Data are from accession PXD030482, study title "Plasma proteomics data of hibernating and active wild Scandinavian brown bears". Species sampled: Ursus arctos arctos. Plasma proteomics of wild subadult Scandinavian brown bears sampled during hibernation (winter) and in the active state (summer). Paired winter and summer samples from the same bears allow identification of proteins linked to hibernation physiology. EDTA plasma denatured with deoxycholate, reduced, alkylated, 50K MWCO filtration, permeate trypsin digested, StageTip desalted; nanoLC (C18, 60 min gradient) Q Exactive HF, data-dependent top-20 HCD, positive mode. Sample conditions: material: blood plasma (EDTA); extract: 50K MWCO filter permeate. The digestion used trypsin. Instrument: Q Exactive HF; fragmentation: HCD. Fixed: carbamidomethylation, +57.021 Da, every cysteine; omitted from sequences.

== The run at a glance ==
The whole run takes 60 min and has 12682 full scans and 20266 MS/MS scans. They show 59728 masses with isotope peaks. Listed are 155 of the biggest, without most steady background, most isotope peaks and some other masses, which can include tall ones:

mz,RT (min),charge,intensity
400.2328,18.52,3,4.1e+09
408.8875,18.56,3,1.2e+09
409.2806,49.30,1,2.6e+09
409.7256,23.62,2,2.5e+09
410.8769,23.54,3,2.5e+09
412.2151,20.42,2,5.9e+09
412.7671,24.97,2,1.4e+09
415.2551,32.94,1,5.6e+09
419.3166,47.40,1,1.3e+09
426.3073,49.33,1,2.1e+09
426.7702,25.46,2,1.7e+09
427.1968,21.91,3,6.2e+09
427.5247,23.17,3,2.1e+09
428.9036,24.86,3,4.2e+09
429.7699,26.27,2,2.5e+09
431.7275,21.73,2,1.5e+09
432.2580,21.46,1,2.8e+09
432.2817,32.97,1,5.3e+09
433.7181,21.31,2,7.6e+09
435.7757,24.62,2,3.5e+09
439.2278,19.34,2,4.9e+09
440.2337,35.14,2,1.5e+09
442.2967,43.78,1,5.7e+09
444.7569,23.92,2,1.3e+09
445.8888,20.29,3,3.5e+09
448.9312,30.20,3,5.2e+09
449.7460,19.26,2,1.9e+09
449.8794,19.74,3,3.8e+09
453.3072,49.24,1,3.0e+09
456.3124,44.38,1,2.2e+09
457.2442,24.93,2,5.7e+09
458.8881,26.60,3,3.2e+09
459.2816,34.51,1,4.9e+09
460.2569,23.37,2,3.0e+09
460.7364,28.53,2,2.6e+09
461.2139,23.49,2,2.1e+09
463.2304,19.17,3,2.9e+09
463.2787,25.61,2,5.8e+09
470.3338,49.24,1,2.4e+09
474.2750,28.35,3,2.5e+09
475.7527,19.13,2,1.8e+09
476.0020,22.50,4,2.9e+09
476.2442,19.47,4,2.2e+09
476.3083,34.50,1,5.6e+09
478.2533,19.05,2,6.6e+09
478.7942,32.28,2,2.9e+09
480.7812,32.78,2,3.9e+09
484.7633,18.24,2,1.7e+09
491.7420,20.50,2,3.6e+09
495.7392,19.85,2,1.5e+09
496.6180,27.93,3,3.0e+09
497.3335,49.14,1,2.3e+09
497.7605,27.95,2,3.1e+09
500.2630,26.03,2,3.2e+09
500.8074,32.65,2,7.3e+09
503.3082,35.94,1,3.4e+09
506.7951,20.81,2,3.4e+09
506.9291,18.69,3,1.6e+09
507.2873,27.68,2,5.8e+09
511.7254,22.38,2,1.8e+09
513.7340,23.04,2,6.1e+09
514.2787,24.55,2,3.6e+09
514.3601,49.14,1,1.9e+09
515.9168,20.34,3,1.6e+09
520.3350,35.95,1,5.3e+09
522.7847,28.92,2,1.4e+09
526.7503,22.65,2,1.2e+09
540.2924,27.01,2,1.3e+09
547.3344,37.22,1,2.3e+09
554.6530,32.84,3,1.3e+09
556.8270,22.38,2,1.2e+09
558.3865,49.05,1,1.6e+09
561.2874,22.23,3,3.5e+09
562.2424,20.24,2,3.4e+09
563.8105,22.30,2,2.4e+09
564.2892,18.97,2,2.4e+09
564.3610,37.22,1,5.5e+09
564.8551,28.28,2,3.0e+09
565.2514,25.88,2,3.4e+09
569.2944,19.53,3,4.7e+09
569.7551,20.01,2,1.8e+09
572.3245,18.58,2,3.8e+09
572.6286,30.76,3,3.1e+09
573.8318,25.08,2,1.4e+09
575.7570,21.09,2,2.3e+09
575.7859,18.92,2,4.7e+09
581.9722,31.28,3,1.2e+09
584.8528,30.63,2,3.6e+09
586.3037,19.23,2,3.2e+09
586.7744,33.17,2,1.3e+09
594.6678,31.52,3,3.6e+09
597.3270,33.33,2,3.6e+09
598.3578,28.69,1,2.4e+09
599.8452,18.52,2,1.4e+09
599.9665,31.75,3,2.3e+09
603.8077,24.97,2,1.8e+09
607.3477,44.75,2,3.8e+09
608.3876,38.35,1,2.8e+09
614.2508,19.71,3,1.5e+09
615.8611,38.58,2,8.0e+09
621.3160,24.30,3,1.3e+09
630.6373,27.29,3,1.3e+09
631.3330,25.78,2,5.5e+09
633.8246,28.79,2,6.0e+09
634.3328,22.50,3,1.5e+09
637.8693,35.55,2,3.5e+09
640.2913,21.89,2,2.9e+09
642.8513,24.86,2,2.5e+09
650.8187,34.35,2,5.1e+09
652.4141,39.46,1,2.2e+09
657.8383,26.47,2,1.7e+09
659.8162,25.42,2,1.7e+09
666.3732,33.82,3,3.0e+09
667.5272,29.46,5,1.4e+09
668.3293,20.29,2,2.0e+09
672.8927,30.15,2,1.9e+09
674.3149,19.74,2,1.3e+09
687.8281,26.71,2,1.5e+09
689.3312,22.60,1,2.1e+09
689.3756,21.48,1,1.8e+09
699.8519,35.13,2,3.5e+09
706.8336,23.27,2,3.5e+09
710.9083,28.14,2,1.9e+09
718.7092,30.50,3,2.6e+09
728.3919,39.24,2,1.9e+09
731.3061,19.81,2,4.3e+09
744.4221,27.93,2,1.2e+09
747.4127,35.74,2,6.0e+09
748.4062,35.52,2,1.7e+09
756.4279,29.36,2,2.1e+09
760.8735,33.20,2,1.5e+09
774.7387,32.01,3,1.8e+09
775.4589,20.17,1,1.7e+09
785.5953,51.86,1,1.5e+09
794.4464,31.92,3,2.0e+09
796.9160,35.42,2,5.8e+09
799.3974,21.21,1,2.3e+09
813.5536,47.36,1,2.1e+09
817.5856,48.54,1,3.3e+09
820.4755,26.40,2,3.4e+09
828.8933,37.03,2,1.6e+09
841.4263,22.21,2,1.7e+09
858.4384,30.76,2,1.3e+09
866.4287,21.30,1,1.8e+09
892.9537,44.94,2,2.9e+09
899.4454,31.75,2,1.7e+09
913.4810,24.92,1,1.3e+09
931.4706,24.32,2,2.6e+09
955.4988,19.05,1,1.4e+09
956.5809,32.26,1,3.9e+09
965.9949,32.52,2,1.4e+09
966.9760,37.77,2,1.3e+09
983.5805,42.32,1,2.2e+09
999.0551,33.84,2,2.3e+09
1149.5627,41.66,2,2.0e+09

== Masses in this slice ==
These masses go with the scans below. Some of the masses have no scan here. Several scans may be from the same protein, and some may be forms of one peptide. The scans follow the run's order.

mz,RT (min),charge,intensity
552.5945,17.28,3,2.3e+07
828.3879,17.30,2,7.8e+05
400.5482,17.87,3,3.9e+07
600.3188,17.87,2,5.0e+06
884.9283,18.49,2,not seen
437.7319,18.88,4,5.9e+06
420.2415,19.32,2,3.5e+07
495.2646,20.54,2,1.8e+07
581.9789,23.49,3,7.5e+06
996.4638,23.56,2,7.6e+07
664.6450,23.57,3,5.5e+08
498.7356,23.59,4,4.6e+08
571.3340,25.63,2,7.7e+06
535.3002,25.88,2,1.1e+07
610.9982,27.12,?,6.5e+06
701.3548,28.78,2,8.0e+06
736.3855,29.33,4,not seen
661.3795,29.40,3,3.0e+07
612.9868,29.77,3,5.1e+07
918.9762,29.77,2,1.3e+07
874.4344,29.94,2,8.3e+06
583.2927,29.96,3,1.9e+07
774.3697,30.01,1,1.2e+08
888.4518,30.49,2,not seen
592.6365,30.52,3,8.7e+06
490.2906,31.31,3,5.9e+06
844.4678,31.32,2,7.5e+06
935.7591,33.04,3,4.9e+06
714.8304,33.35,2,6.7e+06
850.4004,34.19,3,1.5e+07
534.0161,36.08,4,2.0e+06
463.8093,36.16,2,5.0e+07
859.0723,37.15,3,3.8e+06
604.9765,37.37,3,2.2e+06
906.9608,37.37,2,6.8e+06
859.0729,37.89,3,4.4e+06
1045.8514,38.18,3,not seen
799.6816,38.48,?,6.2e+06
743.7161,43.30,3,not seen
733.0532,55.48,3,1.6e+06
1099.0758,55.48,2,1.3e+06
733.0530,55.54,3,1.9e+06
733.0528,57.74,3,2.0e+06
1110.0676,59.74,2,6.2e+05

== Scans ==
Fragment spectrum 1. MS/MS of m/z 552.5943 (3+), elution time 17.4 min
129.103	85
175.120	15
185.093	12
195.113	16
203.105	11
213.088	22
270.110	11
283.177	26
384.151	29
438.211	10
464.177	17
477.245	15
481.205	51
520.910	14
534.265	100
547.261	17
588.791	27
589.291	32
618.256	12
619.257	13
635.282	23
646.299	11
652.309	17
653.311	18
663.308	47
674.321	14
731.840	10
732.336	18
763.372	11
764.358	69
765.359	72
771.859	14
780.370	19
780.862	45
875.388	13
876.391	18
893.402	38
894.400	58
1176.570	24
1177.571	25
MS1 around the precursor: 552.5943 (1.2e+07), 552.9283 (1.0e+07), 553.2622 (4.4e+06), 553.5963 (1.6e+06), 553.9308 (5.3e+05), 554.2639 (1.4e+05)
First choice: PPDGNPGKETEGGSGTR
Confidence in the match: 99%
Source protein: Hemopexin (HPX, A0A452SJY2, Ursus americanus)
Peak assignments:
m/z 175.120: y1
m/z 477.245: y5
m/z 534.265: y6
m/z 663.308: y7
m/z 764.358: y8
m/z 893.402: y9
m/z 195.113: b2
m/z 481.205: b5
m/z 635.282: b7
m/z 763.372: b8
m/z 464.177: b5-NH3
m/z 618.256: b7-NH3
m/z 875.388: b9-NH3
m/z 732.336: b16-H2O^2+
m/z 185.093: internal PD-CO
m/z 213.088: internal PD
m/z 270.110: internal PDG
m/z 283.177: internal PGK
m/z 384.151: internal PDGN

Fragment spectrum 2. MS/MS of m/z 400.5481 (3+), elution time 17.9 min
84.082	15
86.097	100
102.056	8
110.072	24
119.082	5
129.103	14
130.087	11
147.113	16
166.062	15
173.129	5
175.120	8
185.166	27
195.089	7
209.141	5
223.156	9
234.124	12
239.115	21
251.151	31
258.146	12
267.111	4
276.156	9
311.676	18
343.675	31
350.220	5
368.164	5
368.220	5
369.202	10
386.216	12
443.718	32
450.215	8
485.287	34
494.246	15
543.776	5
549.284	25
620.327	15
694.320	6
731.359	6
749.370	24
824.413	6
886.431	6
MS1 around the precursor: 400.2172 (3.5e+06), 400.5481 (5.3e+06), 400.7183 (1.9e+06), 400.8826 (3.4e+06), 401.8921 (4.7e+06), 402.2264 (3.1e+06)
First choice: LVTHEGSTVEK
Confidence in the match: 99%
Source protein: Ig-like domain-containing protein (A0A452QAK1, Ursus americanus)
Peak assignments:
m/z 147.113: y1
m/z 276.156: y2
m/z 620.327: y6
m/z 749.370: y7
m/z 886.431: y8
m/z 443.718: y8^2+
m/z 494.246: y9^2+
m/z 543.776: y10^2+
m/z 129.103: y1-H2O
m/z 130.087: y1-NH3
m/z 258.146: y2-H2O
m/z 731.359: y7-H2O
m/z 185.166: a2
m/z 239.115: internal TH
m/z 267.111: internal HE
m/z 84.082: imm K-NH3
m/z 86.097: imm L/I
m/z 102.056: imm E
m/z 110.072: imm H

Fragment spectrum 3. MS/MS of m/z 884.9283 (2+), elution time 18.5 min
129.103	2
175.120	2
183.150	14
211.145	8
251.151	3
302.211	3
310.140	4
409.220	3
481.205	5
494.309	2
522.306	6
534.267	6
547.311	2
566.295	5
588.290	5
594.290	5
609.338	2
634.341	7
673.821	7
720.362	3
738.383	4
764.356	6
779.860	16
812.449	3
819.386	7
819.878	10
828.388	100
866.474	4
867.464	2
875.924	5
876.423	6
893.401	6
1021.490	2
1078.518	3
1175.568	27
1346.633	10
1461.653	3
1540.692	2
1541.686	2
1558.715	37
Against scan 1, the neutral mass is about 113.08 Da heavier. Shared peaks include scan 1's y1, y6, y8 and y9. Moved by the same mass: scan 1's b5 to 594.290 (b6 here).
First choice: LPPDGNPGKETEGGSGTR
Confidence in the match: 99%
Source protein: Hemopexin (HPX, A0A452SJY2, Ursus americanus)
Peak assignments:
m/z 175.120: y1
m/z 534.267: y6
m/z 764.356: y8
m/z 893.401: y9
m/z 1021.490: y10
m/z 1078.518: y11
m/z 1175.568: y12
m/z 588.290: y12^2+
m/z 1346.633: y14
m/z 673.821: y14^2+
m/z 1461.653: y15
m/z 1558.715: y16
m/z 779.860: y16^2+
m/z 828.388: y17^2+
m/z 211.145: b2
m/z 594.290: b6
m/z 1540.692: y16-H2O
m/z 1541.686: y16-NH3
m/z 819.386: y17-H2O^2+
m/z 819.878: y17-NH3^2+
m/z 183.150: a2
m/z 566.295: a6
m/z 875.924: precursor-H2O^2+
m/z 876.423: precursor-NH3^2+
m/z 310.140: internal PPD
m/z 481.205: internal PPDGN

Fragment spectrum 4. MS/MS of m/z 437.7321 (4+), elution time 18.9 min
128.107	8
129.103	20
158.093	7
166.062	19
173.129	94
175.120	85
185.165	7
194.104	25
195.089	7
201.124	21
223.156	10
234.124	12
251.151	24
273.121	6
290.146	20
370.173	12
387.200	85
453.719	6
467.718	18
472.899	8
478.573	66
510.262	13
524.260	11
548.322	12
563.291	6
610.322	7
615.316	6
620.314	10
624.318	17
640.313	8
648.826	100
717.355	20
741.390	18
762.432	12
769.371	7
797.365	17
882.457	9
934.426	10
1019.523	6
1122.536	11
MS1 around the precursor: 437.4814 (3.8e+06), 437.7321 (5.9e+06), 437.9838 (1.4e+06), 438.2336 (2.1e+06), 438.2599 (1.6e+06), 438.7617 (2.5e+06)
First choice: TVIYGNSNRPSGIPDR via the M+2 peak
Confidence in the match: 90%
Source protein: a variant or close relative of Ig-like domain-containing protein (A0A452R3D9, Ursus americanus)
Peak assignments:
m/z 175.120: y1
m/z 290.146: y2
m/z 387.200: y3
m/z 194.104: y3^2+
m/z 741.390: y7
m/z 201.124: b2
m/z 158.093: y1-NH3
m/z 273.121: y2-NH3
m/z 370.173: y3-NH3
m/z 717.355: b7-H2O
m/z 173.129: a2

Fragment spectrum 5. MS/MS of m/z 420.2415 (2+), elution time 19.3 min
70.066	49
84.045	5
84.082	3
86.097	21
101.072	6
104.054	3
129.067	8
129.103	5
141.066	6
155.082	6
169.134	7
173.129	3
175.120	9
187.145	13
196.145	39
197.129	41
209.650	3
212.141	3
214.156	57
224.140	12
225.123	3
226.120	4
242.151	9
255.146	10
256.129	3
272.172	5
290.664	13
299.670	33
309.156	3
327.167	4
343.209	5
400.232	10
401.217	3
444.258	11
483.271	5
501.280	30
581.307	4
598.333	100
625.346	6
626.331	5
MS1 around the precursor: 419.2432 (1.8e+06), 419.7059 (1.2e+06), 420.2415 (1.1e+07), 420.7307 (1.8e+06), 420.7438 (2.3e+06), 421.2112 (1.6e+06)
First choice: QLPGTAPR
Confidence in the match: 99%
Source protein: Ig-like domain-containing protein (A0A452R3D9, Ursus americanus)
Peak assignments:
m/z 175.120: y1
m/z 272.172: y2
m/z 343.209: y3
m/z 444.258: y4
m/z 501.280: y5
m/z 598.333: y6
m/z 299.670: y6^2+
m/z 242.151: b2
m/z 255.146: y2-NH3
m/z 483.271: y5-H2O
m/z 581.307: y6-NH3
m/z 290.664: y6-H2O^2+
m/z 224.140: b2-H2O
m/z 225.123: b2-NH3
m/z 101.072: a1
m/z 214.156: a2
m/z 155.082: internal PG
m/z 256.129: internal PGT
m/z 327.167: internal PGTA
m/z 70.066: imm P
m/z 84.045: imm Q-NH3
m/z 86.097: imm L/I

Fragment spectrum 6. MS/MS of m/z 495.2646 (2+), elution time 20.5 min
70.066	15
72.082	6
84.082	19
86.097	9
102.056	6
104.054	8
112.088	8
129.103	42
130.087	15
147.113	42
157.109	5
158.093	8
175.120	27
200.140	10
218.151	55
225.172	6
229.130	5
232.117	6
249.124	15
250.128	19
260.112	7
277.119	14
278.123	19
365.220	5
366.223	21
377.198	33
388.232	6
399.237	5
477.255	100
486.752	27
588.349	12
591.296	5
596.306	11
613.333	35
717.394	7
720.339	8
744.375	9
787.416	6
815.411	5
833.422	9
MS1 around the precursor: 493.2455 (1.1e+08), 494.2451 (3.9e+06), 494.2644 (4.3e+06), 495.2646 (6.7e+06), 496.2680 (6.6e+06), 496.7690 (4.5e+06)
First choice: RIEVDMAR
Confidence in the match: 99%
Source protein: Odorant-binding protein-like (LOC103666339, A0A8M1GSH3, Ursus maritimus)
Peak assignments:
m/z 175.120: y1
m/z 377.198: y3
m/z 591.296: y5
m/z 720.339: y6
m/z 833.422: y7
m/z 399.237: b3
m/z 613.333: b5
m/z 744.375: b6
m/z 815.411: b7
m/z 157.109: y1-H2O
m/z 158.093: y1-NH3
m/z 229.130: y2-NH3
m/z 596.306: b5-NH3
m/z 787.416: a7
m/z 486.752: precursor-NH3^2+
m/z 72.082: imm V
m/z 86.097: imm L/I
m/z 102.056: imm E
m/z 104.054: imm M
m/z 112.088: imm R-NH3

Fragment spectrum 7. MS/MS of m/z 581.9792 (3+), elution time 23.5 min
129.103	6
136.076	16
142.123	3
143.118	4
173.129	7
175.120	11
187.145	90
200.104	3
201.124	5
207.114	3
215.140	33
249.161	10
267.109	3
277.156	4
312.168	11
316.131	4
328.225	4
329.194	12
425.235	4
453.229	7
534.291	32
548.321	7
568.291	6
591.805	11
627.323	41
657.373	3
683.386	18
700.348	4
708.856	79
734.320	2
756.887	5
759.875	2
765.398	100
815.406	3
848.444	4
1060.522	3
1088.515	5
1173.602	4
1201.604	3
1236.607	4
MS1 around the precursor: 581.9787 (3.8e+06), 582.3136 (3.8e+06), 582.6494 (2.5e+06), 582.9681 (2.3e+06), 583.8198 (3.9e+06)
First choice: no confident match

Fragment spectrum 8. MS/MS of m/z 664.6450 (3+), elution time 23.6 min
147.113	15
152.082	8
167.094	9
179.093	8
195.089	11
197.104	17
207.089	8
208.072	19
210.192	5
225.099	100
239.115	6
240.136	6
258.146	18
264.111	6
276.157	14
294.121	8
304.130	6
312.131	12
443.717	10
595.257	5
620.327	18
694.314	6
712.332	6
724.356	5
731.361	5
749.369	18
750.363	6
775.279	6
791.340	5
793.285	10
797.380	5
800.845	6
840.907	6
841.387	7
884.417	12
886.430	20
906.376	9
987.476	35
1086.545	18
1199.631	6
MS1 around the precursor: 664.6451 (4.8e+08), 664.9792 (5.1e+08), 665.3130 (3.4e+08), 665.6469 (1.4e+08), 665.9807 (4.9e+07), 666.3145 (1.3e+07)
Against scan 2, this peptide measures about 792.29 Da heavier. Shared peaks include that scan's y1, y2, y6, y7, y8 and y8^2+.
First choice: SHSSFSCLVTHEGSTVEK
Confidence in the match: 99%
Source protein: Ig-like domain-containing protein (A0A452QAK1, Ursus americanus)
Peak assignments:
m/z 147.113: y1
m/z 276.157: y2
m/z 620.327: y6
m/z 749.369: y7
m/z 886.430: y8
m/z 443.717: y8^2+
m/z 987.476: y9
m/z 1086.545: y10
m/z 1199.631: y11
m/z 797.380: y14^2+
m/z 840.907: y15^2+
m/z 884.417: y16^2+
m/z 225.099: b2
m/z 312.131: b3
m/z 906.376: b8
m/z 258.146: y2-H2O
m/z 731.361: y7-H2O
m/z 207.089: b2-H2O
m/z 294.121: b3-H2O
m/z 775.279: b7-H2O
m/z 197.104: a2
m/z 239.115: internal TH

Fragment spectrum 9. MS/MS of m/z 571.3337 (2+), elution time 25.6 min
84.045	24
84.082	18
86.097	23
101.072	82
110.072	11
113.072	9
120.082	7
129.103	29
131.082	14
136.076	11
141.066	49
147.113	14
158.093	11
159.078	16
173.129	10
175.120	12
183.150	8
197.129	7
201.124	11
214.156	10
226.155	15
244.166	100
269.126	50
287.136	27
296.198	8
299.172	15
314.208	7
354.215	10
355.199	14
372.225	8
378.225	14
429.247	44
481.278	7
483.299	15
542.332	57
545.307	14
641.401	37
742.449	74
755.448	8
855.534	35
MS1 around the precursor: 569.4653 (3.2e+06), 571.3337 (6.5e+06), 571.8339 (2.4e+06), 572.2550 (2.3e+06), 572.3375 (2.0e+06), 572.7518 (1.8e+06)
First choice: GTQLTVLGQPK
Confidence in the match: 99%
Source protein: Ig-like domain-containing protein (A0A452QAK1, Ursus americanus)
Peak assignments:
m/z 147.113: y1
m/z 244.166: y2
m/z 372.225: y3
m/z 429.247: y4
m/z 542.332: y5
m/z 641.401: y6
m/z 742.449: y7
m/z 855.534: y8
m/z 159.078: b2
m/z 287.136: b3
m/z 129.103: y1-H2O
m/z 226.155: y2-H2O
m/z 354.215: y3-H2O
m/z 355.199: y3-NH3
m/z 483.299: y9-H2O^2+
m/z 141.066: b2-H2O
m/z 269.126: b3-H2O
m/z 131.082: a2
m/z 173.129: internal TV-CO
m/z 201.124: internal TV
m/z 296.198: internal LTV-H2O
m/z 299.172: internal LGQ
m/z 314.208: internal LTV
m/z 84.045: imm Q-NH3
m/z 84.082: imm K-NH3
m/z 86.097: imm L/I
m/z 101.072: imm Q

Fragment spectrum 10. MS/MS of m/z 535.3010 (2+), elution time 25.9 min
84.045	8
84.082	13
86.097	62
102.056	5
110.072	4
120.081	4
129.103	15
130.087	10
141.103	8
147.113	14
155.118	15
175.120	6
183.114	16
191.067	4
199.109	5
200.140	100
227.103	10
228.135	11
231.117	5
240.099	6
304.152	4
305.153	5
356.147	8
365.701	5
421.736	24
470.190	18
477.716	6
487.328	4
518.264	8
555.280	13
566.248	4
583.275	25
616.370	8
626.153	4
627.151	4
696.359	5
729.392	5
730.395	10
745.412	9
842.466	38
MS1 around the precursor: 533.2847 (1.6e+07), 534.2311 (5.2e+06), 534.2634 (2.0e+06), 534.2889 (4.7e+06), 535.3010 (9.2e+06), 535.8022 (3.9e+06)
First choice: NIPEENIIK
Confidence in the match: 99%
Source protein: Odorant-binding protein-like (LOC103666339, A0A8M1GSH3, Ursus maritimus)
Peak assignments:
m/z 147.113: y1
m/z 487.328: y4
m/z 616.370: y5
m/z 745.412: y6
m/z 842.466: y7
m/z 421.736: y7^2+
m/z 228.135: b2
m/z 583.275: b5
m/z 129.103: y1-H2O
m/z 130.087: y1-NH3
m/z 566.248: b5-NH3
m/z 200.140: a2
m/z 555.280: a5
m/z 199.109: internal PE-CO
m/z 227.103: internal PE
m/z 356.147: internal PEE
m/z 470.190: internal PEEN
m/z 696.359: internal PEENII
m/z 84.045: imm E-H2O
m/z 84.082: imm K-NH3
m/z 86.097: imm L/I
m/z 102.056: imm E

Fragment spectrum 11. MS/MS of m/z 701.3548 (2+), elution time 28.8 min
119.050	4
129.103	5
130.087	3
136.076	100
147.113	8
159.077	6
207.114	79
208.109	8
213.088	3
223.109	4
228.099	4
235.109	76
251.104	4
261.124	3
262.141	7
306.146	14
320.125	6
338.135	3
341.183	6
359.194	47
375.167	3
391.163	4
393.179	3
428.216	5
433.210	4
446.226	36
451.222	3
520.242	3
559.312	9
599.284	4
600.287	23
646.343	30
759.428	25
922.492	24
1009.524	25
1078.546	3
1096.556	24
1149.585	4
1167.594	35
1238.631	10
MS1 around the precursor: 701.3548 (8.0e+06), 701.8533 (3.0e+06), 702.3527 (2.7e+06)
First choice: YAASSYLSLSPDK
Confidence in the match: 90%
Source protein: Ig-like domain-containing protein (A0A452QAK1, Ursus americanus)
Peak assignments:
m/z 147.113: y1
m/z 262.141: y2
m/z 359.194: y3
m/z 446.226: y4
m/z 559.312: y5
m/z 646.343: y6
m/z 759.428: y7
m/z 922.492: y8
m/z 1009.524: y9
m/z 1096.556: y10
m/z 1167.594: y11
m/z 1238.631: y12
m/z 235.109: b2
m/z 306.146: b3
m/z 393.179: b4
m/z 129.103: y1-H2O
m/z 130.087: y1-NH3
m/z 341.183: y3-H2O
m/z 428.216: y4-H2O
m/z 1078.546: y10-H2O
m/z 1149.585: y11-H2O
m/z 375.167: b4-H2O
m/z 207.114: a2
m/z 159.077: internal AS
m/z 213.088: internal PD
m/z 223.109: internal SY-CO
m/z 251.104: internal SY
m/z 320.125: internal SSY-H2O
m/z 338.135: internal SSY
m/z 451.222: internal SSYL
m/z 136.076: imm Y

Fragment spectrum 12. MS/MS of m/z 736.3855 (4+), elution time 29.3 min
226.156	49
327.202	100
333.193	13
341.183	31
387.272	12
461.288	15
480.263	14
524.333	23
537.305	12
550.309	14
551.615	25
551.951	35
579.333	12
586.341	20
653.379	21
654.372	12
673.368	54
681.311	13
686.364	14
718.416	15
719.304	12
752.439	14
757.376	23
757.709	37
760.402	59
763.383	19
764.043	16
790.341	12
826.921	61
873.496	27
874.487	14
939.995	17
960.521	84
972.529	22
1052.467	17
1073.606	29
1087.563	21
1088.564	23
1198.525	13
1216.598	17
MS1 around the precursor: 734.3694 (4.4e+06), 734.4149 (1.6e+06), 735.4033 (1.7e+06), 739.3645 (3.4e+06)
First choice: TRLQSSSVTLYISEVQLNTM(ox)AGASVNR via the M+1 peak
Confidence in the match: 60%
Source protein: Solute carrier family 25 member 36 (A0A452RD02, Ursus americanus), if the peptide is right
Peak assignments:
m/z 586.341: b5
m/z 673.368: b6
m/z 760.402: b7
m/z 960.521: b9
m/z 1073.606: b10
m/z 537.305: b10^2+

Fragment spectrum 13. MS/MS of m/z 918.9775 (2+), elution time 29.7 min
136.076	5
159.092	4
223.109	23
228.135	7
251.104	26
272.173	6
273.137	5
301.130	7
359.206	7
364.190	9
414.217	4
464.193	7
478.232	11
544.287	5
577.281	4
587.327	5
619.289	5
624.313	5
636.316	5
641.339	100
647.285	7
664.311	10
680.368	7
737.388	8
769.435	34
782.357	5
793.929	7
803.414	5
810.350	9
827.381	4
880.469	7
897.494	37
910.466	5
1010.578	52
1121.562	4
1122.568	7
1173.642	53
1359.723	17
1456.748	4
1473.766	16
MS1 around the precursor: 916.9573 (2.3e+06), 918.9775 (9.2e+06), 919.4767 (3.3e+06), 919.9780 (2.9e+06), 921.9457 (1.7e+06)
First choice: SYLNWYLQKPGQSPR
Confidence in the match: 99%
Source protein: Ig-like domain-containing protein (A0A452SP17, Ursus americanus)
Peak assignments:
m/z 272.173: y2
m/z 359.206: y3
m/z 544.287: y5
m/z 641.339: y6
m/z 769.435: y7
m/z 897.494: y8
m/z 1010.578: y9
m/z 1173.642: y10
m/z 587.327: y10^2+
m/z 1359.723: y11
m/z 680.368: y11^2+
m/z 1473.766: y12
m/z 737.388: y12^2+
m/z 793.929: y13^2+
m/z 251.104: b2
m/z 364.190: b3
m/z 478.232: b4
m/z 664.311: b5
m/z 827.381: b6
m/z 624.313: y6-NH3
m/z 880.469: y8-NH3
m/z 1456.748: y12-NH3
m/z 647.285: b5-NH3
m/z 810.350: b6-NH3
m/z 223.109: a2
m/z 636.316: a5
m/z 910.466: precursor-NH3^2+
m/z 228.135: internal LN
m/z 273.137: internal NW-CO
m/z 301.130: internal NW
m/z 414.217: internal LNW
m/z 464.193: internal NWY
m/z 577.281: internal YLNW
m/z 136.076: imm Y
m/z 159.092: imm W

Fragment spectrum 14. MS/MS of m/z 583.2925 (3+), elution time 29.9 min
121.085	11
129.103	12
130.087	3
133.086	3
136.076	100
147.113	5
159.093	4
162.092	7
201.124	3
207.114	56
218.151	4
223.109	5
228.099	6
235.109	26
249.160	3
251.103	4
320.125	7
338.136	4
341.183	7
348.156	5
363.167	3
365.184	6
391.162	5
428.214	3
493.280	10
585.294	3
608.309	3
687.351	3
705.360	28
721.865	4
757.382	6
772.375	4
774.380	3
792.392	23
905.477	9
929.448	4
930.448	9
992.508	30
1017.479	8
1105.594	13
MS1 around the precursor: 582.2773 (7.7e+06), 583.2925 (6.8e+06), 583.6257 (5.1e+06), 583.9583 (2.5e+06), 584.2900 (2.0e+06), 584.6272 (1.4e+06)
Relative to scan 11, this peptide measures about 346.16 Da heavier. Recurring here: scan 11's b2 and y1. Moved by the same mass: scan 11's y2 to 608.309 (y4 here), y3 to 705.360 (y5 here), y4 to 792.392 (y6 here), y5 to 905.477 (y7 here), y6 to 992.508 (y8 here).
First choice: YAASSYLSLSPDKW(diox)K
Confidence in the match: 90%
Source protein: Ig-like domain-containing protein (A0A452QAK1, Ursus americanus)
Peak assignments:
m/z 147.113: y1
m/z 365.184: y2
m/z 493.280: y3
m/z 608.309: y4
m/z 705.360: y5
m/z 792.392: y6
m/z 905.477: y7
m/z 992.508: y8
m/z 1105.594: y9
m/z 721.865: y12^2+
m/z 757.382: y13^2+
m/z 235.109: b2
m/z 129.103: y1-H2O
m/z 130.087: y1-NH3
m/z 348.156: y2-NH3
m/z 687.351: y5-H2O
m/z 774.380: y6-H2O
m/z 207.114: a2
m/z 201.124: internal LS
m/z 223.109: internal SY-CO
m/z 251.103: internal SY
m/z 320.125: internal SSY-H2O
m/z 338.136: internal SSY
m/z 341.183: internal PDK
m/z 428.214: internal SPDK
m/z 136.076: imm Y
m/z 159.093: imm W

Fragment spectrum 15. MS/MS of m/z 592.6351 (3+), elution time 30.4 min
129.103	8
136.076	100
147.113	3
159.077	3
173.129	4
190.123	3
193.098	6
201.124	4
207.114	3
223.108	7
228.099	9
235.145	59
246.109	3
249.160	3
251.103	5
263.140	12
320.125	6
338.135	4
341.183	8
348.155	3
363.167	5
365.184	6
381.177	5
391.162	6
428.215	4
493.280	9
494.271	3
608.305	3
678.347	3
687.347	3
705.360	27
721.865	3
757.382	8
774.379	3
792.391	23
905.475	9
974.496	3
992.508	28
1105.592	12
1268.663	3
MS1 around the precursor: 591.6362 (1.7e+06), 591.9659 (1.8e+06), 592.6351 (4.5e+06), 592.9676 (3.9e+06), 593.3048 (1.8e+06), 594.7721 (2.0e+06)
First choice: YVASSYLSLSPDKW(diox)K
Confidence in the match: 90%
Source protein: a variant or close relative of Ig-like domain-containing protein (A0A452QAK1, Ursus americanus)
Peak assignments:
m/z 147.113: y1
m/z 365.184: y2
m/z 493.280: y3
m/z 608.305: y4
m/z 705.360: y5
m/z 792.391: y6
m/z 905.475: y7
m/z 992.508: y8
m/z 1105.592: y9
m/z 1268.663: y10
m/z 678.347: y11^2+
m/z 721.865: y12^2+
m/z 757.382: y13^2+
m/z 263.140: b2
m/z 129.103: y1-H2O
m/z 348.155: y2-NH3
m/z 687.347: y5-H2O
m/z 774.379: y6-H2O
m/z 974.496: y8-H2O
m/z 235.145: a2
m/z 159.077: internal AS
m/z 173.129: internal LS-CO
m/z 201.124: internal LS
m/z 223.108: internal SY-CO
m/z 228.099: internal ASS-H2O
m/z 246.109: internal ASS
m/z 251.103: internal SY
m/z 320.125: internal SSY-H2O
m/z 338.135: internal SSY
m/z 341.183: internal PDK
m/z 428.215: internal SPDK
m/z 136.076: imm Y

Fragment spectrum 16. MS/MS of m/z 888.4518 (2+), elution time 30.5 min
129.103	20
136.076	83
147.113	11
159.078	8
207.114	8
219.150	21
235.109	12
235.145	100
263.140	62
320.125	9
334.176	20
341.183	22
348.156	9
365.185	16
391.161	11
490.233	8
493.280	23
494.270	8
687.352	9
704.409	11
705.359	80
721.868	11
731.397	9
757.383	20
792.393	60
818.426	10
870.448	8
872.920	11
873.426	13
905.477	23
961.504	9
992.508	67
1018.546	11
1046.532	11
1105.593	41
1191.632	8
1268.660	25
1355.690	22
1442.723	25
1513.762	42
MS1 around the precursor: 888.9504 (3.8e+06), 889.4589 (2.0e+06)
Same neutral mass as scan 15, at another charge and at about the same time. Recurring here: scan 15's y5, y6, y7, y8, y9, y10, y12^2+ and y13^2+.
First choice: YVASSYLSLSPDKW(diox)K
Confidence in the match: 90%
Source protein: a variant or close relative of Ig-like domain-containing protein (A0A452QAK1, Ursus americanus)
Peak assignments:
m/z 147.113: y1
m/z 365.185: y2
m/z 493.280: y3
m/z 705.359: y5
m/z 792.393: y6
m/z 905.477: y7
m/z 992.508: y8
m/z 1105.593: y9
m/z 1268.660: y10
m/z 1355.690: y11
m/z 1442.723: y12
m/z 721.868: y12^2+
m/z 1513.762: y13
m/z 757.383: y13^2+
m/z 263.140: b2
m/z 334.176: b3
m/z 129.103: y1-H2O
m/z 348.156: y2-NH3
m/z 687.352: y5-H2O
m/z 490.233: b5-H2O
m/z 235.145: a2
m/z 159.078: internal AS
m/z 341.183: internal PDK
m/z 136.076: imm Y

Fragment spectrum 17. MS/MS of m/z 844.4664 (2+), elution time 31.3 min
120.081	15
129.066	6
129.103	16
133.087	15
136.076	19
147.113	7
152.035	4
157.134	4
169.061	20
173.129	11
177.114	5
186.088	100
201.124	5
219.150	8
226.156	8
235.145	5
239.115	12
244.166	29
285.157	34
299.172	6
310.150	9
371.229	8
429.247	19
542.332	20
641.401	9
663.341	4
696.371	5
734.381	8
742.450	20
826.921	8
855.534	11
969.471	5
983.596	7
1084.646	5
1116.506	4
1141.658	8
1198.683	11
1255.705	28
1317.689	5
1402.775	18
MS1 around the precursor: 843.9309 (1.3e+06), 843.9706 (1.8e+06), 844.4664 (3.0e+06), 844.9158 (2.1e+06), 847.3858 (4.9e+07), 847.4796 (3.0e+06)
Compared with scan 9, the neutral mass is about 546.27 Da heavier. The peaks in common include scan 9's y1, y2, y4, y5, y6, y7 and y8.
First choice: WVFGGGTQLTVLGQPK
Confidence in the match: 99%
Source protein: a variant or close relative of Ig-like domain-containing protein (A0A452QAK1, Ursus americanus)
Peak assignments:
m/z 147.113: y1
m/z 244.166: y2
m/z 429.247: y4
m/z 542.332: y5
m/z 641.401: y6
m/z 742.450: y7
m/z 855.534: y8
m/z 983.596: y9
m/z 1084.646: y10
m/z 1141.658: y11
m/z 1198.683: y12
m/z 1255.705: y13
m/z 1402.775: y14
m/z 129.103: y1-H2O
m/z 226.156: y2-H2O
m/z 299.172: internal LGQ
m/z 371.229: internal TVLG
m/z 120.081: imm F

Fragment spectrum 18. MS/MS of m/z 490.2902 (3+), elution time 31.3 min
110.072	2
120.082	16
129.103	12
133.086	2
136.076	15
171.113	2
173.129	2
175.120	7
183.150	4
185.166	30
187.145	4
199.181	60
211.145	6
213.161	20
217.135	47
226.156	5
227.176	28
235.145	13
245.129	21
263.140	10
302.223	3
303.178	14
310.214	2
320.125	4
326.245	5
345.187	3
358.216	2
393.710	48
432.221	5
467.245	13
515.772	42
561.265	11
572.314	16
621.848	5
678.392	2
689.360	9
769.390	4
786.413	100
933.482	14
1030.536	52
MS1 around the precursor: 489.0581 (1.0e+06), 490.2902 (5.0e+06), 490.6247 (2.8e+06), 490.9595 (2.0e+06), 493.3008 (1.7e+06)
First choice: LLVLPFPKEEQR
Confidence in the match: 99%
Source protein: Fetuin B (FETUB, A0A452RLE8, Ursus americanus)
Peak assignments:
m/z 175.120: y1
m/z 303.178: y2
m/z 432.221: y3
m/z 561.265: y4
m/z 689.360: y5
m/z 345.187: y5^2+
m/z 786.413: y6
m/z 393.710: y6^2+
m/z 933.482: y7
m/z 467.245: y7^2+
m/z 1030.536: y8
m/z 515.772: y8^2+
m/z 572.314: y9^2+
m/z 621.848: y10^2+
m/z 678.392: y11^2+
m/z 227.176: b2
m/z 326.245: b3
m/z 769.390: y6-NH3
m/z 199.181: a2
m/z 183.150: internal LP-CO
m/z 185.166: internal LV-CO
m/z 211.145: internal LP
m/z 213.161: internal LV
m/z 217.135: internal PF-CO
m/z 226.156: internal PK
m/z 245.129: internal PF
m/z 310.214: internal VLP
m/z 358.216: internal LPF
m/z 120.082: imm F

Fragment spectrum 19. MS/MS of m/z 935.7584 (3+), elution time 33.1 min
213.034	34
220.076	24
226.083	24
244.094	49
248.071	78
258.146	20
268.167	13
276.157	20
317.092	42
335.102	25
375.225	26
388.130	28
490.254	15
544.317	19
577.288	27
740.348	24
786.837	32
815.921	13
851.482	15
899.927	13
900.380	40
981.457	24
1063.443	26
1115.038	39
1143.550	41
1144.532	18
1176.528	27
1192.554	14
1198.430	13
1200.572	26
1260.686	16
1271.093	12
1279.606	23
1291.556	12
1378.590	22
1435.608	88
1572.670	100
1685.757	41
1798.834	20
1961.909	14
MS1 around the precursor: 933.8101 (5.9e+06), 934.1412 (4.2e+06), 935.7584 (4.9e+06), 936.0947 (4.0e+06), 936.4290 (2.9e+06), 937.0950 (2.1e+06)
First choice: SCSANGPGLYLIHGSDLYCYSDVEK
Confidence in the match: 99%
Source protein: Hemopexin (HPX, A0A452SJY2, Ursus americanus)
Peak assignments:
m/z 276.157: y2
m/z 375.225: y3
m/z 490.254: y4
m/z 577.288: y5
m/z 740.348: y6
m/z 900.380: y7
m/z 1063.443: y8
m/z 1176.528: y9
m/z 1291.556: y10
m/z 1378.590: y11
m/z 1435.608: y12
m/z 1572.670: y13
m/z 786.837: y13^2+
m/z 1685.757: y14
m/z 1798.834: y15
m/z 899.927: y15^2+
m/z 1961.909: y16
m/z 981.457: y16^2+
m/z 1115.038: y19^2+
m/z 1143.550: y20^2+
m/z 1200.572: y21^2+
m/z 1279.606: y23^2+
m/z 248.071: b2
m/z 335.102: b3
m/z 258.146: y2-H2O
m/z 1271.093: y23-NH3^2+
m/z 317.092: b3-H2O
m/z 388.130: b4-H2O
m/z 220.076: a2
m/z 268.167: internal PGL
m/z 544.317: internal PGLYL

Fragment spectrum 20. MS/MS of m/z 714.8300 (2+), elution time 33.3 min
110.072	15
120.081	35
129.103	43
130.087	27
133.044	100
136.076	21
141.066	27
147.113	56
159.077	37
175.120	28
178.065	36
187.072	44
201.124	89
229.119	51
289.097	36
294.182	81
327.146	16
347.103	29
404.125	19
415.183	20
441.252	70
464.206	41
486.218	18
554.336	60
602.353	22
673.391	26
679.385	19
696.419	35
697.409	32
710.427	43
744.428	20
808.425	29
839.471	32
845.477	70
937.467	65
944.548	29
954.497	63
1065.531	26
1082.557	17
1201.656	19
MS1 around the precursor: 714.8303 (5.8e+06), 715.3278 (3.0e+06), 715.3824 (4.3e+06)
First choice: GECQDEGVLFFK
Confidence in the match: 99%
Source protein: Hemopexin (HPX, A0A452SJY2, Ursus americanus)
Peak assignments:
m/z 147.113: y1
m/z 294.182: y2
m/z 441.252: y3
m/z 554.336: y4
m/z 710.427: y6
m/z 839.471: y7
m/z 954.497: y8
m/z 1082.557: y9
m/z 187.072: b2
m/z 347.103: b3
m/z 129.103: y1-H2O
m/z 130.087: y1-NH3
m/z 937.467: y8-NH3
m/z 1065.531: y9-NH3
m/z 159.077: a2
m/z 289.097: internal CQ
m/z 404.125: internal CQD
m/z 120.081: imm F
m/z 133.044: imm C(cam)

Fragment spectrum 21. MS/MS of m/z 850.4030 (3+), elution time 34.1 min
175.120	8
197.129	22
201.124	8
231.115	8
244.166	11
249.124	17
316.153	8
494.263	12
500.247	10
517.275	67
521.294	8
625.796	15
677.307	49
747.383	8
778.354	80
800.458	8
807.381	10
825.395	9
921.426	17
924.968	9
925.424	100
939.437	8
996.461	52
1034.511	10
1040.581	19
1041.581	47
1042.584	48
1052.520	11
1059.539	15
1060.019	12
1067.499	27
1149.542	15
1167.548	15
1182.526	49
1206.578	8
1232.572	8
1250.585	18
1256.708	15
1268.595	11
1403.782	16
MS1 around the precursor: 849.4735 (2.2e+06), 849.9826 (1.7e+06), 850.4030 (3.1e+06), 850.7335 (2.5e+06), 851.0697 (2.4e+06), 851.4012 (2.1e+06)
First choice: EFGSPHGINLDTVDAAFTCPGTSR
Confidence in the match: 99%
Source protein: Hemopexin (HPX, A0A452SJY2, Ursus americanus)
Peak assignments:
m/z 175.120: y1
m/z 517.275: y5
m/z 677.307: y6
m/z 778.354: y7
m/z 925.424: y8
m/z 996.461: y9
m/z 1067.499: y10
m/z 1182.526: y11
m/z 825.395: b8
m/z 939.437: b9
m/z 1052.520: b10
m/z 1167.548: b11
m/z 1268.595: b12
m/z 500.247: y5-NH3
m/z 807.381: b8-H2O
m/z 921.426: b9-H2O
m/z 1034.511: b10-H2O
m/z 1149.542: b11-H2O
m/z 1250.585: b12-H2O
m/z 625.796: b12-H2O^2+
m/z 249.124: a2
m/z 201.124: internal TV
m/z 316.153: internal DTV

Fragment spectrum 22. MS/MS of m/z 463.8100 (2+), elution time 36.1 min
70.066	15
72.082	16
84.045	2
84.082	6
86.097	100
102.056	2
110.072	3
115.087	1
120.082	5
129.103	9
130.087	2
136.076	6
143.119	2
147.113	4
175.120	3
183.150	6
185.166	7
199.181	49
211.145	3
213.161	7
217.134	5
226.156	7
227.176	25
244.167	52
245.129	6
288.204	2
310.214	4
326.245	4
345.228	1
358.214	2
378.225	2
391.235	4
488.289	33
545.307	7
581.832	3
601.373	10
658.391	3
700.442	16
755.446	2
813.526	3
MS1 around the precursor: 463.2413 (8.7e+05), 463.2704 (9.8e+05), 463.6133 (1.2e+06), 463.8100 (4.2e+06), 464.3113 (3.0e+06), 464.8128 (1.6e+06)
Relative to scan 18, the neutral mass is about 542.24 Da lighter. Shared peaks include scan 18's b2 and b3. Moved by the same mass: that scan's y5 to 147.113 (y1 here), y6 to 244.167 (y2 here), y7 to 391.235 (y3 here), y8 to 488.289 (y4 here).
First choice: LLVLPFPK
Confidence in the match: 99%
Source protein: Fetuin B (FETUB, A0A452RLE8, Ursus americanus)
Peak assignments:
m/z 147.113: y1
m/z 244.167: y2
m/z 391.235: y3
m/z 488.289: y4
m/z 601.373: y5
m/z 700.442: y6
m/z 813.526: y7
m/z 227.176: b2
m/z 326.245: b3
m/z 129.103: y1-H2O
m/z 130.087: y1-NH3
m/z 226.156: y2-H2O
m/z 199.181: a2
m/z 183.150: internal LP-CO
m/z 185.166: internal LV-CO
m/z 211.145: internal LP
m/z 213.161: internal LV
m/z 217.134: internal PF-CO
m/z 245.129: internal PF
m/z 310.214: internal VLP
m/z 358.214: internal LPF
m/z 70.066: imm P
m/z 72.082: imm V
m/z 84.082: imm K-NH3
m/z 86.097: imm L/I
m/z 120.082: imm F

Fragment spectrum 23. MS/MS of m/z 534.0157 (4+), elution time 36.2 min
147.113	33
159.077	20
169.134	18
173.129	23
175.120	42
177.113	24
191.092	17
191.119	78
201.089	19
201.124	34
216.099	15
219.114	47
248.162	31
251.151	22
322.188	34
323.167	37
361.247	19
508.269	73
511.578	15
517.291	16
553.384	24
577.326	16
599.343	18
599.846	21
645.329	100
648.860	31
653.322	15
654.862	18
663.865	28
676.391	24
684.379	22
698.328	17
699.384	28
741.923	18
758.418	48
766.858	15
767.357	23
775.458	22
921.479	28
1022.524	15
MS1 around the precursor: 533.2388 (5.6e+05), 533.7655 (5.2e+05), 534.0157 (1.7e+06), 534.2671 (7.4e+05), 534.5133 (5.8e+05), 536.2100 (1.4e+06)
First choice: ASQSLLHSN(deam)GNTYLHWFR via the M+1 peak
Confidence in the match: 75%
Other possibilities: ASQSLLHSNGN(deam)TYLHWFR via the M+1 peak, probability 15%
Source protein: Ig-like domain-containing protein (A0A452TS39, Ursus maritimus)
Peak assignments under the best match:
m/z 175.120: y1
m/z 322.188: y2
m/z 508.269: y3
m/z 645.329: y4
m/z 323.167: y4^2+
m/z 758.418: y5
m/z 921.479: y6
m/z 1022.524: y7
m/z 698.328: y11^2+
m/z 766.858: y12^2+
m/z 511.578: y12^3+
m/z 159.077: b2
m/z 767.357: y12^2+ isotope

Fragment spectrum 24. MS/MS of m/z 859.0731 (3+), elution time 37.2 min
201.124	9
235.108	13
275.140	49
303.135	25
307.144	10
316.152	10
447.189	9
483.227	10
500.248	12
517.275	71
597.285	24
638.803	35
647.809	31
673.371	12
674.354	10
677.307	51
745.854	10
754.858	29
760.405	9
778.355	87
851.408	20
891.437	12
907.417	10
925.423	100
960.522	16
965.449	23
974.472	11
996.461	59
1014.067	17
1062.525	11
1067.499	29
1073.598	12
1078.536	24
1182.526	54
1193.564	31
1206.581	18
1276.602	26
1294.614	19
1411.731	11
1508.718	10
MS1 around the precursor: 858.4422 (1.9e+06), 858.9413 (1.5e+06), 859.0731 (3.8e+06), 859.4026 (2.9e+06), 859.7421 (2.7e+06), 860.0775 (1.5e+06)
Compared with scan 21, this peptide measures about 26.01 Da heavier. Shared peaks include scan 21's y5, y6, y7, y8, y9, y10 and y11. Moved by the same mass: that scan's b8 to 851.408, b9 to 965.449, b10 to 1078.536, b11 to 1193.564, b12 to 1294.614.
First choice: (+26)-EFGSPHGINLDTVDAAFTCPGTSR
Confidence in the match: 55%
Source protein: Hemopexin (HPX, A0A452SJY2, Ursus americanus), if the peptide is right
Peak assignments:
m/z 517.275: y5
m/z 677.307: y6
m/z 778.355: y7
m/z 925.423: y8
m/z 996.461: y9
m/z 1067.499: y10
m/z 1182.526: y11
m/z 303.135: b2
m/z 447.189: b4
m/z 851.408: b8
m/z 965.449: b9
m/z 483.227: b9^2+
m/z 1078.536: b10
m/z 1193.564: b11
m/z 597.285: b11^2+
m/z 1294.614: b12
m/z 647.809: b12^2+
m/z 1508.718: b14
m/z 754.858: b14^2+
m/z 500.248: y5-NH3
m/z 907.417: y8-H2O
m/z 1276.602: b12-H2O
m/z 638.803: b12-H2O^2+
m/z 745.854: b14-H2O^2+
m/z 275.140: a2
m/z 201.124: internal TV
m/z 316.152: internal DTV

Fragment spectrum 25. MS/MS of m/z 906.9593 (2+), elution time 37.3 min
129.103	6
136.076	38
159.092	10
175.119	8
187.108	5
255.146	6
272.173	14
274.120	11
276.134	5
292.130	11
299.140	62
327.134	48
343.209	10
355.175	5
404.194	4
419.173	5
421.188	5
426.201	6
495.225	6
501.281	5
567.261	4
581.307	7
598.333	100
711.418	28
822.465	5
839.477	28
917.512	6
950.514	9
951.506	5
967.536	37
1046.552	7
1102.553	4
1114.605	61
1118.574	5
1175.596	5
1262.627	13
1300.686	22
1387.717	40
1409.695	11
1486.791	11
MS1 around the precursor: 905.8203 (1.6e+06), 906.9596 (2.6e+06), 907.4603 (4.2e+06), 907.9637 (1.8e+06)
Relative to scan 5, the neutral mass is about 973.44 Da heavier. The peaks in common include scan 5's y1, y2, y3, y5 and y6.
First choice: YYVSWFQQLPGTAPR
Confidence in the match: 99%
Source protein: Ig-like domain-containing protein (A0A452R3D9, Ursus americanus)
Peak assignments:
m/z 175.119: y1
m/z 272.173: y2
m/z 343.209: y3
m/z 501.281: y5
m/z 598.333: y6
m/z 711.418: y7
m/z 839.477: y8
m/z 967.536: y9
m/z 1114.605: y10
m/z 1300.686: y11
m/z 1387.717: y12
m/z 1486.791: y13
m/z 327.134: b2
m/z 426.201: b3
m/z 255.146: y2-NH3
m/z 581.307: y6-NH3
m/z 950.514: y9-NH3
m/z 495.225: b4-H2O
m/z 299.140: a2
m/z 187.108: internal VS
m/z 274.120: internal SW
m/z 276.134: internal FQ
m/z 404.194: internal FQQ
m/z 421.188: internal SWF
m/z 136.076: imm Y
m/z 159.092: imm W

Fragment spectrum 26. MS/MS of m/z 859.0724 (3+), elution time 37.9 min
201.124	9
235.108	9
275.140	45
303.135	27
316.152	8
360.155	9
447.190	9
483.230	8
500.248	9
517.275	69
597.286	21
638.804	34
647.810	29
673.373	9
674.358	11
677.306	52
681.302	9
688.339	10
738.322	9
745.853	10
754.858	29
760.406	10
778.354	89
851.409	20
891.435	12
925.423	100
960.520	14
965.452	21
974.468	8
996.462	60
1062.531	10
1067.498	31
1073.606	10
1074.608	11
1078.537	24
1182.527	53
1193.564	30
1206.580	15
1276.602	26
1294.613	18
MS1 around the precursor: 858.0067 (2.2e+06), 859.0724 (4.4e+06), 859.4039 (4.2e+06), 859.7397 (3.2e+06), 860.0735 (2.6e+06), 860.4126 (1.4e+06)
Against scan 21, the neutral mass is about 26.01 Da heavier. The peaks in common include that scan's y5, y6, y7, y8, y9, y10 and y11. Moved by the same mass: scan 21's b8 to 851.409, b9 to 965.452, b10 to 1078.537, b11 to 1193.564, b12 to 1294.613.
First choice: (+26)-EFGSPHGINLDTVDAAFTCPGTSR
Confidence in the match: 75%
Source protein: Hemopexin (HPX, A0A452SJY2, Ursus americanus), if the peptide is right
Peak assignments:
m/z 517.275: y5
m/z 677.306: y6
m/z 778.354: y7
m/z 925.423: y8
m/z 996.462: y9
m/z 1067.498: y10
m/z 1182.527: y11
m/z 303.135: b2
m/z 360.155: b3
m/z 447.190: b4
m/z 681.302: b6
m/z 738.322: b7
m/z 851.409: b8
m/z 965.452: b9
m/z 483.230: b9^2+
m/z 1078.537: b10
m/z 1193.564: b11
m/z 597.286: b11^2+
m/z 1294.613: b12
m/z 647.810: b12^2+
m/z 754.858: b14^2+
m/z 500.248: y5-NH3
m/z 1276.602: b12-H2O
m/z 638.804: b12-H2O^2+
m/z 688.339: b13-H2O^2+
m/z 745.853: b14-H2O^2+
m/z 275.140: a2
m/z 201.124: internal TV
m/z 316.152: internal DTV

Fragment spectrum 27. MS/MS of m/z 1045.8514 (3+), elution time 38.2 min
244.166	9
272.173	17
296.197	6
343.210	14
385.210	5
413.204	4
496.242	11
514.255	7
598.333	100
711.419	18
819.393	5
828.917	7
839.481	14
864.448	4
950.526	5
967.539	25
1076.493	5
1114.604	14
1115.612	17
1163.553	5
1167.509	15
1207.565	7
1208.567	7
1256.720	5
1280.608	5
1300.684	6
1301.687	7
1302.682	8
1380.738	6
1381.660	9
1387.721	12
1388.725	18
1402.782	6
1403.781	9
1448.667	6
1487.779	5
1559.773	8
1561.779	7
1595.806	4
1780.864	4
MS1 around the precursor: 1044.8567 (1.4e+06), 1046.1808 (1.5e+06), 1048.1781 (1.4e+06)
First choice: VTISCTGSSSNIGGYYVSWFQQLPGTAPR via the M+2 peak
Confidence in the match: 90%
Source protein: Ig-like domain-containing protein (A0A452R3D9, Ursus americanus)
Peak assignments:
m/z 272.173: y2
m/z 343.210: y3
m/z 598.333: y6
m/z 711.419: y7
m/z 839.481: y8
m/z 967.539: y9
m/z 1114.604: y10
m/z 1300.684: y11
m/z 1387.721: y12
m/z 1207.565: b12
m/z 296.197: b3-H2O
m/z 1115.612: y10 isotope
m/z 1208.567: b12 isotope
m/z 1301.687: y11 isotope
m/z 1302.682: y11 2nd isotope
m/z 1388.725: y12 isotope

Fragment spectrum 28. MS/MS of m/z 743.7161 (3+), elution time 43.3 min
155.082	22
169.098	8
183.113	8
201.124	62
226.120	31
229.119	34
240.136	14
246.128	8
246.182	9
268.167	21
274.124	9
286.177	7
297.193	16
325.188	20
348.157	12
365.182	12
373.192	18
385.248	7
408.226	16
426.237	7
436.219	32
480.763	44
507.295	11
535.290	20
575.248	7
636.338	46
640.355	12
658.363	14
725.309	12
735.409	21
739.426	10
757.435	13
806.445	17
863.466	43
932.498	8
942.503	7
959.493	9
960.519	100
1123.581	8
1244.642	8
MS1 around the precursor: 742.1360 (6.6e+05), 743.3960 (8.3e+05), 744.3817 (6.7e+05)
First choice: ATLVCLVSDFYPGAVTVAW(diox)K
Confidence in the match: 90%
Source protein: Ig-like domain-containing protein (A0A452QAK1, Ursus americanus)
Peak assignments:
m/z 365.182: y2
m/z 436.219: y3
m/z 535.290: y4
m/z 636.338: y5
m/z 735.409: y6
m/z 806.445: y7
m/z 863.466: y8
m/z 960.519: y9
m/z 480.763: y9^2+
m/z 1123.581: y10
m/z 286.177: b3
m/z 385.248: b4
m/z 658.363: b6
m/z 757.435: b7
m/z 959.493: b9
m/z 348.157: y2-NH3
m/z 942.503: y9-H2O
m/z 155.082: b2-H2O
m/z 268.167: b3-H2O
m/z 640.355: b6-H2O
m/z 739.426: b7-H2O
m/z 183.113: internal VT-H2O
m/z 201.124: internal VT
m/z 226.120: internal PGA
m/z 246.128: internal CL-CO
m/z 274.124: internal CL
m/z 325.188: internal PGAV
m/z 373.192: internal LVC
m/z 426.237: internal PGAVT

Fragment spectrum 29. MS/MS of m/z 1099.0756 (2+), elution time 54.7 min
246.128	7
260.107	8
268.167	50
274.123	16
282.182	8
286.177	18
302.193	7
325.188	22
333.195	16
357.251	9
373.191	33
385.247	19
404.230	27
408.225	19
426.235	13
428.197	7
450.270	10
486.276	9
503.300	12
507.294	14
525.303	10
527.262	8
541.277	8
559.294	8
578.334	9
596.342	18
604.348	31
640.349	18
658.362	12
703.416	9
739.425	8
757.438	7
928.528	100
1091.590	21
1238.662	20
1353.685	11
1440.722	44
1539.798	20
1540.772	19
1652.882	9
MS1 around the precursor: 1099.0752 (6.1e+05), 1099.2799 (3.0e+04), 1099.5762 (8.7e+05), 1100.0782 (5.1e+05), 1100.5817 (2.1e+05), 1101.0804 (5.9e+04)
Against scan 28, the neutral mass is about 31.99 Da lighter. Recurring here: that scan's b3, b4, b6 and b7. Shifted by that mass: that scan's y2 to 333.195, y3 to 404.230, y4 to 503.300, y5 to 604.348, y6 to 703.416.
First choice: ATLVCLVSDFYPGAVTVAWK
Confidence in the match: 99%
Source protein: Ig-like domain-containing protein (A0A452QAK1, Ursus americanus)
Peak assignments:
m/z 333.195: y2
m/z 404.230: y3
m/z 503.300: y4
m/z 604.348: y5
m/z 703.416: y6
m/z 928.528: y9
m/z 1091.590: y10
m/z 1238.662: y11
m/z 1353.685: y12
m/z 1440.722: y13
m/z 1539.798: y14
m/z 1652.882: y15
m/z 286.177: b3
m/z 385.247: b4
m/z 658.362: b6
m/z 757.438: b7
m/z 486.276: y4-NH3
m/z 268.167: b3-H2O
m/z 527.262: b5-H2O
m/z 640.349: b6-H2O
m/z 739.425: b7-H2O
m/z 357.251: a4
m/z 246.128: internal CL-CO
m/z 260.107: internal VC
m/z 274.123: internal CL
m/z 325.188: internal PGAV
m/z 373.191: internal LVC
m/z 426.235: internal PGAVT
m/z 525.303: internal PGAVTV

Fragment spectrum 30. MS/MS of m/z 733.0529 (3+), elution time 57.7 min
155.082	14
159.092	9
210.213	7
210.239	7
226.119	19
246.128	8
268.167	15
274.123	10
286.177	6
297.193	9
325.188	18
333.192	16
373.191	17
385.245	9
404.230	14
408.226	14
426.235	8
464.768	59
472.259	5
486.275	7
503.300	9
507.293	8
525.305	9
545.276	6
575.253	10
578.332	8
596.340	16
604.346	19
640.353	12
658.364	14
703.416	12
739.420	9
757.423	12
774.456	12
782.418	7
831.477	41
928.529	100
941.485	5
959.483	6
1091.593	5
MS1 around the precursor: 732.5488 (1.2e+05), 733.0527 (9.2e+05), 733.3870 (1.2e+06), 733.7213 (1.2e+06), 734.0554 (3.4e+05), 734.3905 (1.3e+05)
Same neutral mass as scan 29, in a different charge state, but 3 min later. The peaks in common include scan 29's b7, y2, y3, y4, y5, y6, y9 and y10.
First choice: ATLVCLVSDFYPGAVTVAWK
Confidence in the match: 99%
Source protein: Ig-like domain-containing protein (A0A452QAK1, Ursus americanus)
Peak assignments:
m/z 333.192: y2
m/z 404.230: y3
m/z 503.300: y4
m/z 604.346: y5
m/z 703.416: y6
m/z 774.456: y7
m/z 831.477: y8
m/z 928.529: y9
m/z 464.768: y9^2+
m/z 1091.593: y10
m/z 286.177: b3
m/z 385.245: b4
m/z 545.276: b5
m/z 658.364: b6
m/z 757.423: b7
m/z 959.483: b9
m/z 486.275: y4-NH3
m/z 155.082: b2-H2O
m/z 268.167: b3-H2O
m/z 640.353: b6-H2O
m/z 739.420: b7-H2O
m/z 941.485: b9-H2O
m/z 226.119: internal PGA
m/z 246.128: internal CL-CO
m/z 274.123: internal CL
m/z 325.188: internal PGAV
m/z 373.191: internal LVC
m/z 426.235: internal PGAVT
m/z 472.259: internal VCLV
m/z 525.305: internal PGAVTV
m/z 159.092: imm W

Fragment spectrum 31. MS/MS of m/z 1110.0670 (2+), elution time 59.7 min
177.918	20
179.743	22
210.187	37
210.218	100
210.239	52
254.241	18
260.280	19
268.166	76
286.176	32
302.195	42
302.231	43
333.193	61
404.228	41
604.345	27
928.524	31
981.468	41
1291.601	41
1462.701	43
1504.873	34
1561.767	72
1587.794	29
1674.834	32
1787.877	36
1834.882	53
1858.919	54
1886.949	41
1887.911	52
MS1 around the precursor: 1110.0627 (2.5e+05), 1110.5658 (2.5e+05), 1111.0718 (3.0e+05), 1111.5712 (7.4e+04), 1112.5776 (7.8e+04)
Relative to scan 30, the neutral mass is about 21.98 Da heavier. Recurring here: scan 30's b3, y2, y3, y5 and y9. Moved by the same mass: that scan's b9 to 981.468.
First choice: ATLVCLVSDFYPGAVTVAWK + a sodium ion in place of a proton (+21.982 Da) (site open)
Confidence in the match: 90%
Source protein: Ig-like domain-containing protein (A0A452QAK1, Ursus americanus)
Peak assignments:
m/z 333.193: y2
m/z 404.228: y3
m/z 604.345: y5
m/z 928.524: y9
m/z 1462.701: y13
m/z 1561.767: y14
m/z 1834.882: y16
m/z 286.176: b3
m/z 981.468: b9
m/z 1291.601: b11
m/z 1886.949: b18
m/z 268.166: b3-H2O

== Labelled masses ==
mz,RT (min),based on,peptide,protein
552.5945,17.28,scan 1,PPDGNPGKETEGGSGTR,HPX
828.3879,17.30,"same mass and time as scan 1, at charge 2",PPDGNPGKETEGGSGTR,HPX
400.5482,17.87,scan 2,LVTHEGSTVEK,Ig-like domain-containing protein (A0A452QAK1)
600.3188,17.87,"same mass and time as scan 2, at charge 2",LVTHEGSTVEK,Ig-like domain-containing protein (A0A452QAK1)
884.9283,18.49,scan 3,LPPDGNPGKETEGGSGTR,HPX
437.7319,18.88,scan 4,TVIYGNSNRPSGIPDR via the M+2 peak,a variant or close relative of Ig-like domain-containing protein (A0A452R3D9)
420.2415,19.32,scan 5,QLPGTAPR,Ig-like domain-containing protein (A0A452R3D9)
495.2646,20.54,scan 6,RIEVDMAR,Odorant-binding protein-like (A0A8M1GSH3)
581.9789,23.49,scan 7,not assigned,-
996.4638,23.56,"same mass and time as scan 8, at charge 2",SHSSFSCLVTHEGSTVEK,Ig-like domain-containing protein (A0A452QAK1)
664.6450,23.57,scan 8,SHSSFSCLVTHEGSTVEK,Ig-like domain-containing protein (A0A452QAK1)
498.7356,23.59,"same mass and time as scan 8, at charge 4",SHSSFSCLVTHEGSTVEK,Ig-like domain-containing protein (A0A452QAK1)
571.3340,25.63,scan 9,GTQLTVLGQPK,Ig-like domain-containing protein (A0A452QAK1)
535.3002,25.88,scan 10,NIPEENIIK,Odorant-binding protein-like (A0A8M1GSH3)
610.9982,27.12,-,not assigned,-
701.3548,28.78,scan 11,YAASSYLSLSPDK,Ig-like domain-containing protein (A0A452QAK1)
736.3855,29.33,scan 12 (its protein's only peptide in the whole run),TRLQSSSVTLYISEVQLNTM(ox)AGASVNR via the M+1 peak (uncertain),"Solute carrier family 25 member 36 (A0A452RD02), if the peptide is right (rests on one peptide)"
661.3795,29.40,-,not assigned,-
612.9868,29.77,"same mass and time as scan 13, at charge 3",SYLNWYLQKPGQSPR,Ig-like domain-containing protein (A0A452SP17)
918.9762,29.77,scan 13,SYLNWYLQKPGQSPR,Ig-like domain-containing protein (A0A452SP17)
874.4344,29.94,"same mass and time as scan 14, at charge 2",YAASSYLSLSPDKW(diox)K,Ig-like domain-containing protein (A0A452QAK1)
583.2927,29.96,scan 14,YAASSYLSLSPDKW(diox)K,Ig-like domain-containing protein (A0A452QAK1)
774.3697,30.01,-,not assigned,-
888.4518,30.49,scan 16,YVASSYLSLSPDKW(diox)K,a variant or close relative of Ig-like domain-containing protein (A0A452QAK1)
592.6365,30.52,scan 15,YVASSYLSLSPDKW(diox)K,a variant or close relative of Ig-like domain-containing protein (A0A452QAK1)
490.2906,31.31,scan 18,LLVLPFPKEEQR,FETUB
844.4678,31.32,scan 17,WVFGGGTQLTVLGQPK,a variant or close relative of Ig-like domain-containing protein (A0A452QAK1)
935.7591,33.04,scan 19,SCSANGPGLYLIHGSDLYCYSDVEK,HPX
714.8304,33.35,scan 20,GECQDEGVLFFK,HPX
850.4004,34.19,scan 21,EFGSPHGINLDTVDAAFTCPGTSR,HPX
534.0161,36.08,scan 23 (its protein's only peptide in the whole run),ASQSLLHSN(deam)GNTYLHWFR via the M+1 peak (uncertain),Ig-like domain-containing protein (A0A452TS39) (rests on one peptide)
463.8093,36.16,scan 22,LLVLPFPK,FETUB
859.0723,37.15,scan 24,(+26)-EFGSPHGINLDTVDAAFTCPGTSR (uncertain),"HPX, if the peptide is right"
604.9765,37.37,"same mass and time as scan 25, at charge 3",YYVSWFQQLPGTAPR,Ig-like domain-containing protein (A0A452R3D9)
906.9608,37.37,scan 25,YYVSWFQQLPGTAPR,Ig-like domain-containing protein (A0A452R3D9)
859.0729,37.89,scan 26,(+26)-EFGSPHGINLDTVDAAFTCPGTSR (uncertain),"HPX, if the peptide is right"
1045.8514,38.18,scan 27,VTISCTGSSSNIGGYYVSWFQQLPGTAPR via the M+2 peak,Ig-like domain-containing protein (A0A452R3D9)
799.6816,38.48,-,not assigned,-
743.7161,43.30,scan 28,ATLVCLVSDFYPGAVTVAW(diox)K,Ig-like domain-containing protein (A0A452QAK1)
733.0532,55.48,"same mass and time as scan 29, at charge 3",ATLVCLVSDFYPGAVTVAWK,Ig-like domain-containing protein (A0A452QAK1)
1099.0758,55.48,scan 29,ATLVCLVSDFYPGAVTVAWK,Ig-like domain-containing protein (A0A452QAK1)
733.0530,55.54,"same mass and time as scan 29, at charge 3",ATLVCLVSDFYPGAVTVAWK,Ig-like domain-containing protein (A0A452QAK1)
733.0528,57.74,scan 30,ATLVCLVSDFYPGAVTVAWK,Ig-like domain-containing protein (A0A452QAK1)
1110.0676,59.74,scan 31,ATLVCLVSDFYPGAVTVAWK with a sodium ion in place of a proton (+21.982 Da); the site is not settled,Ig-like domain-containing protein (A0A452QAK1)

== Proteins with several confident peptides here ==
- Scans 1, 3, 19, 20 and 21: 5 peptides of Hemopexin (HPX, A0A452SJY2, Ursus americanus). These scans cover residues 26-43, 154-165, 350-373 and 419-443 of its 464 residues. Scans 24 and 26 may belong here too.
- Scans 2, 8, 9, 11, 14, 15, 16, 17, 28, 29, 30 and 31: 8 peptides of Ig-like domain-containing protein (A0A452QAK1, Ursus americanus) or of its close relatives.
- Scans 4, 5, 25 and 27: 4 peptides of Ig-like domain-containing protein (A0A452R3D9, Ursus americanus) or of its close relatives.
- Scans 6 and 10: 2 peptides of Odorant-binding protein-like (LOC103666339, A0A8M1GSH3, Ursus maritimus). These scans cover residues 56-63 and 191-199 of its 265 residues.
- Scans 18 and 22: 2 peptides of Fetuin B (FETUB, A0A452RLE8, Ursus americanus). These scans cover residues 357-368 of its 386 residues.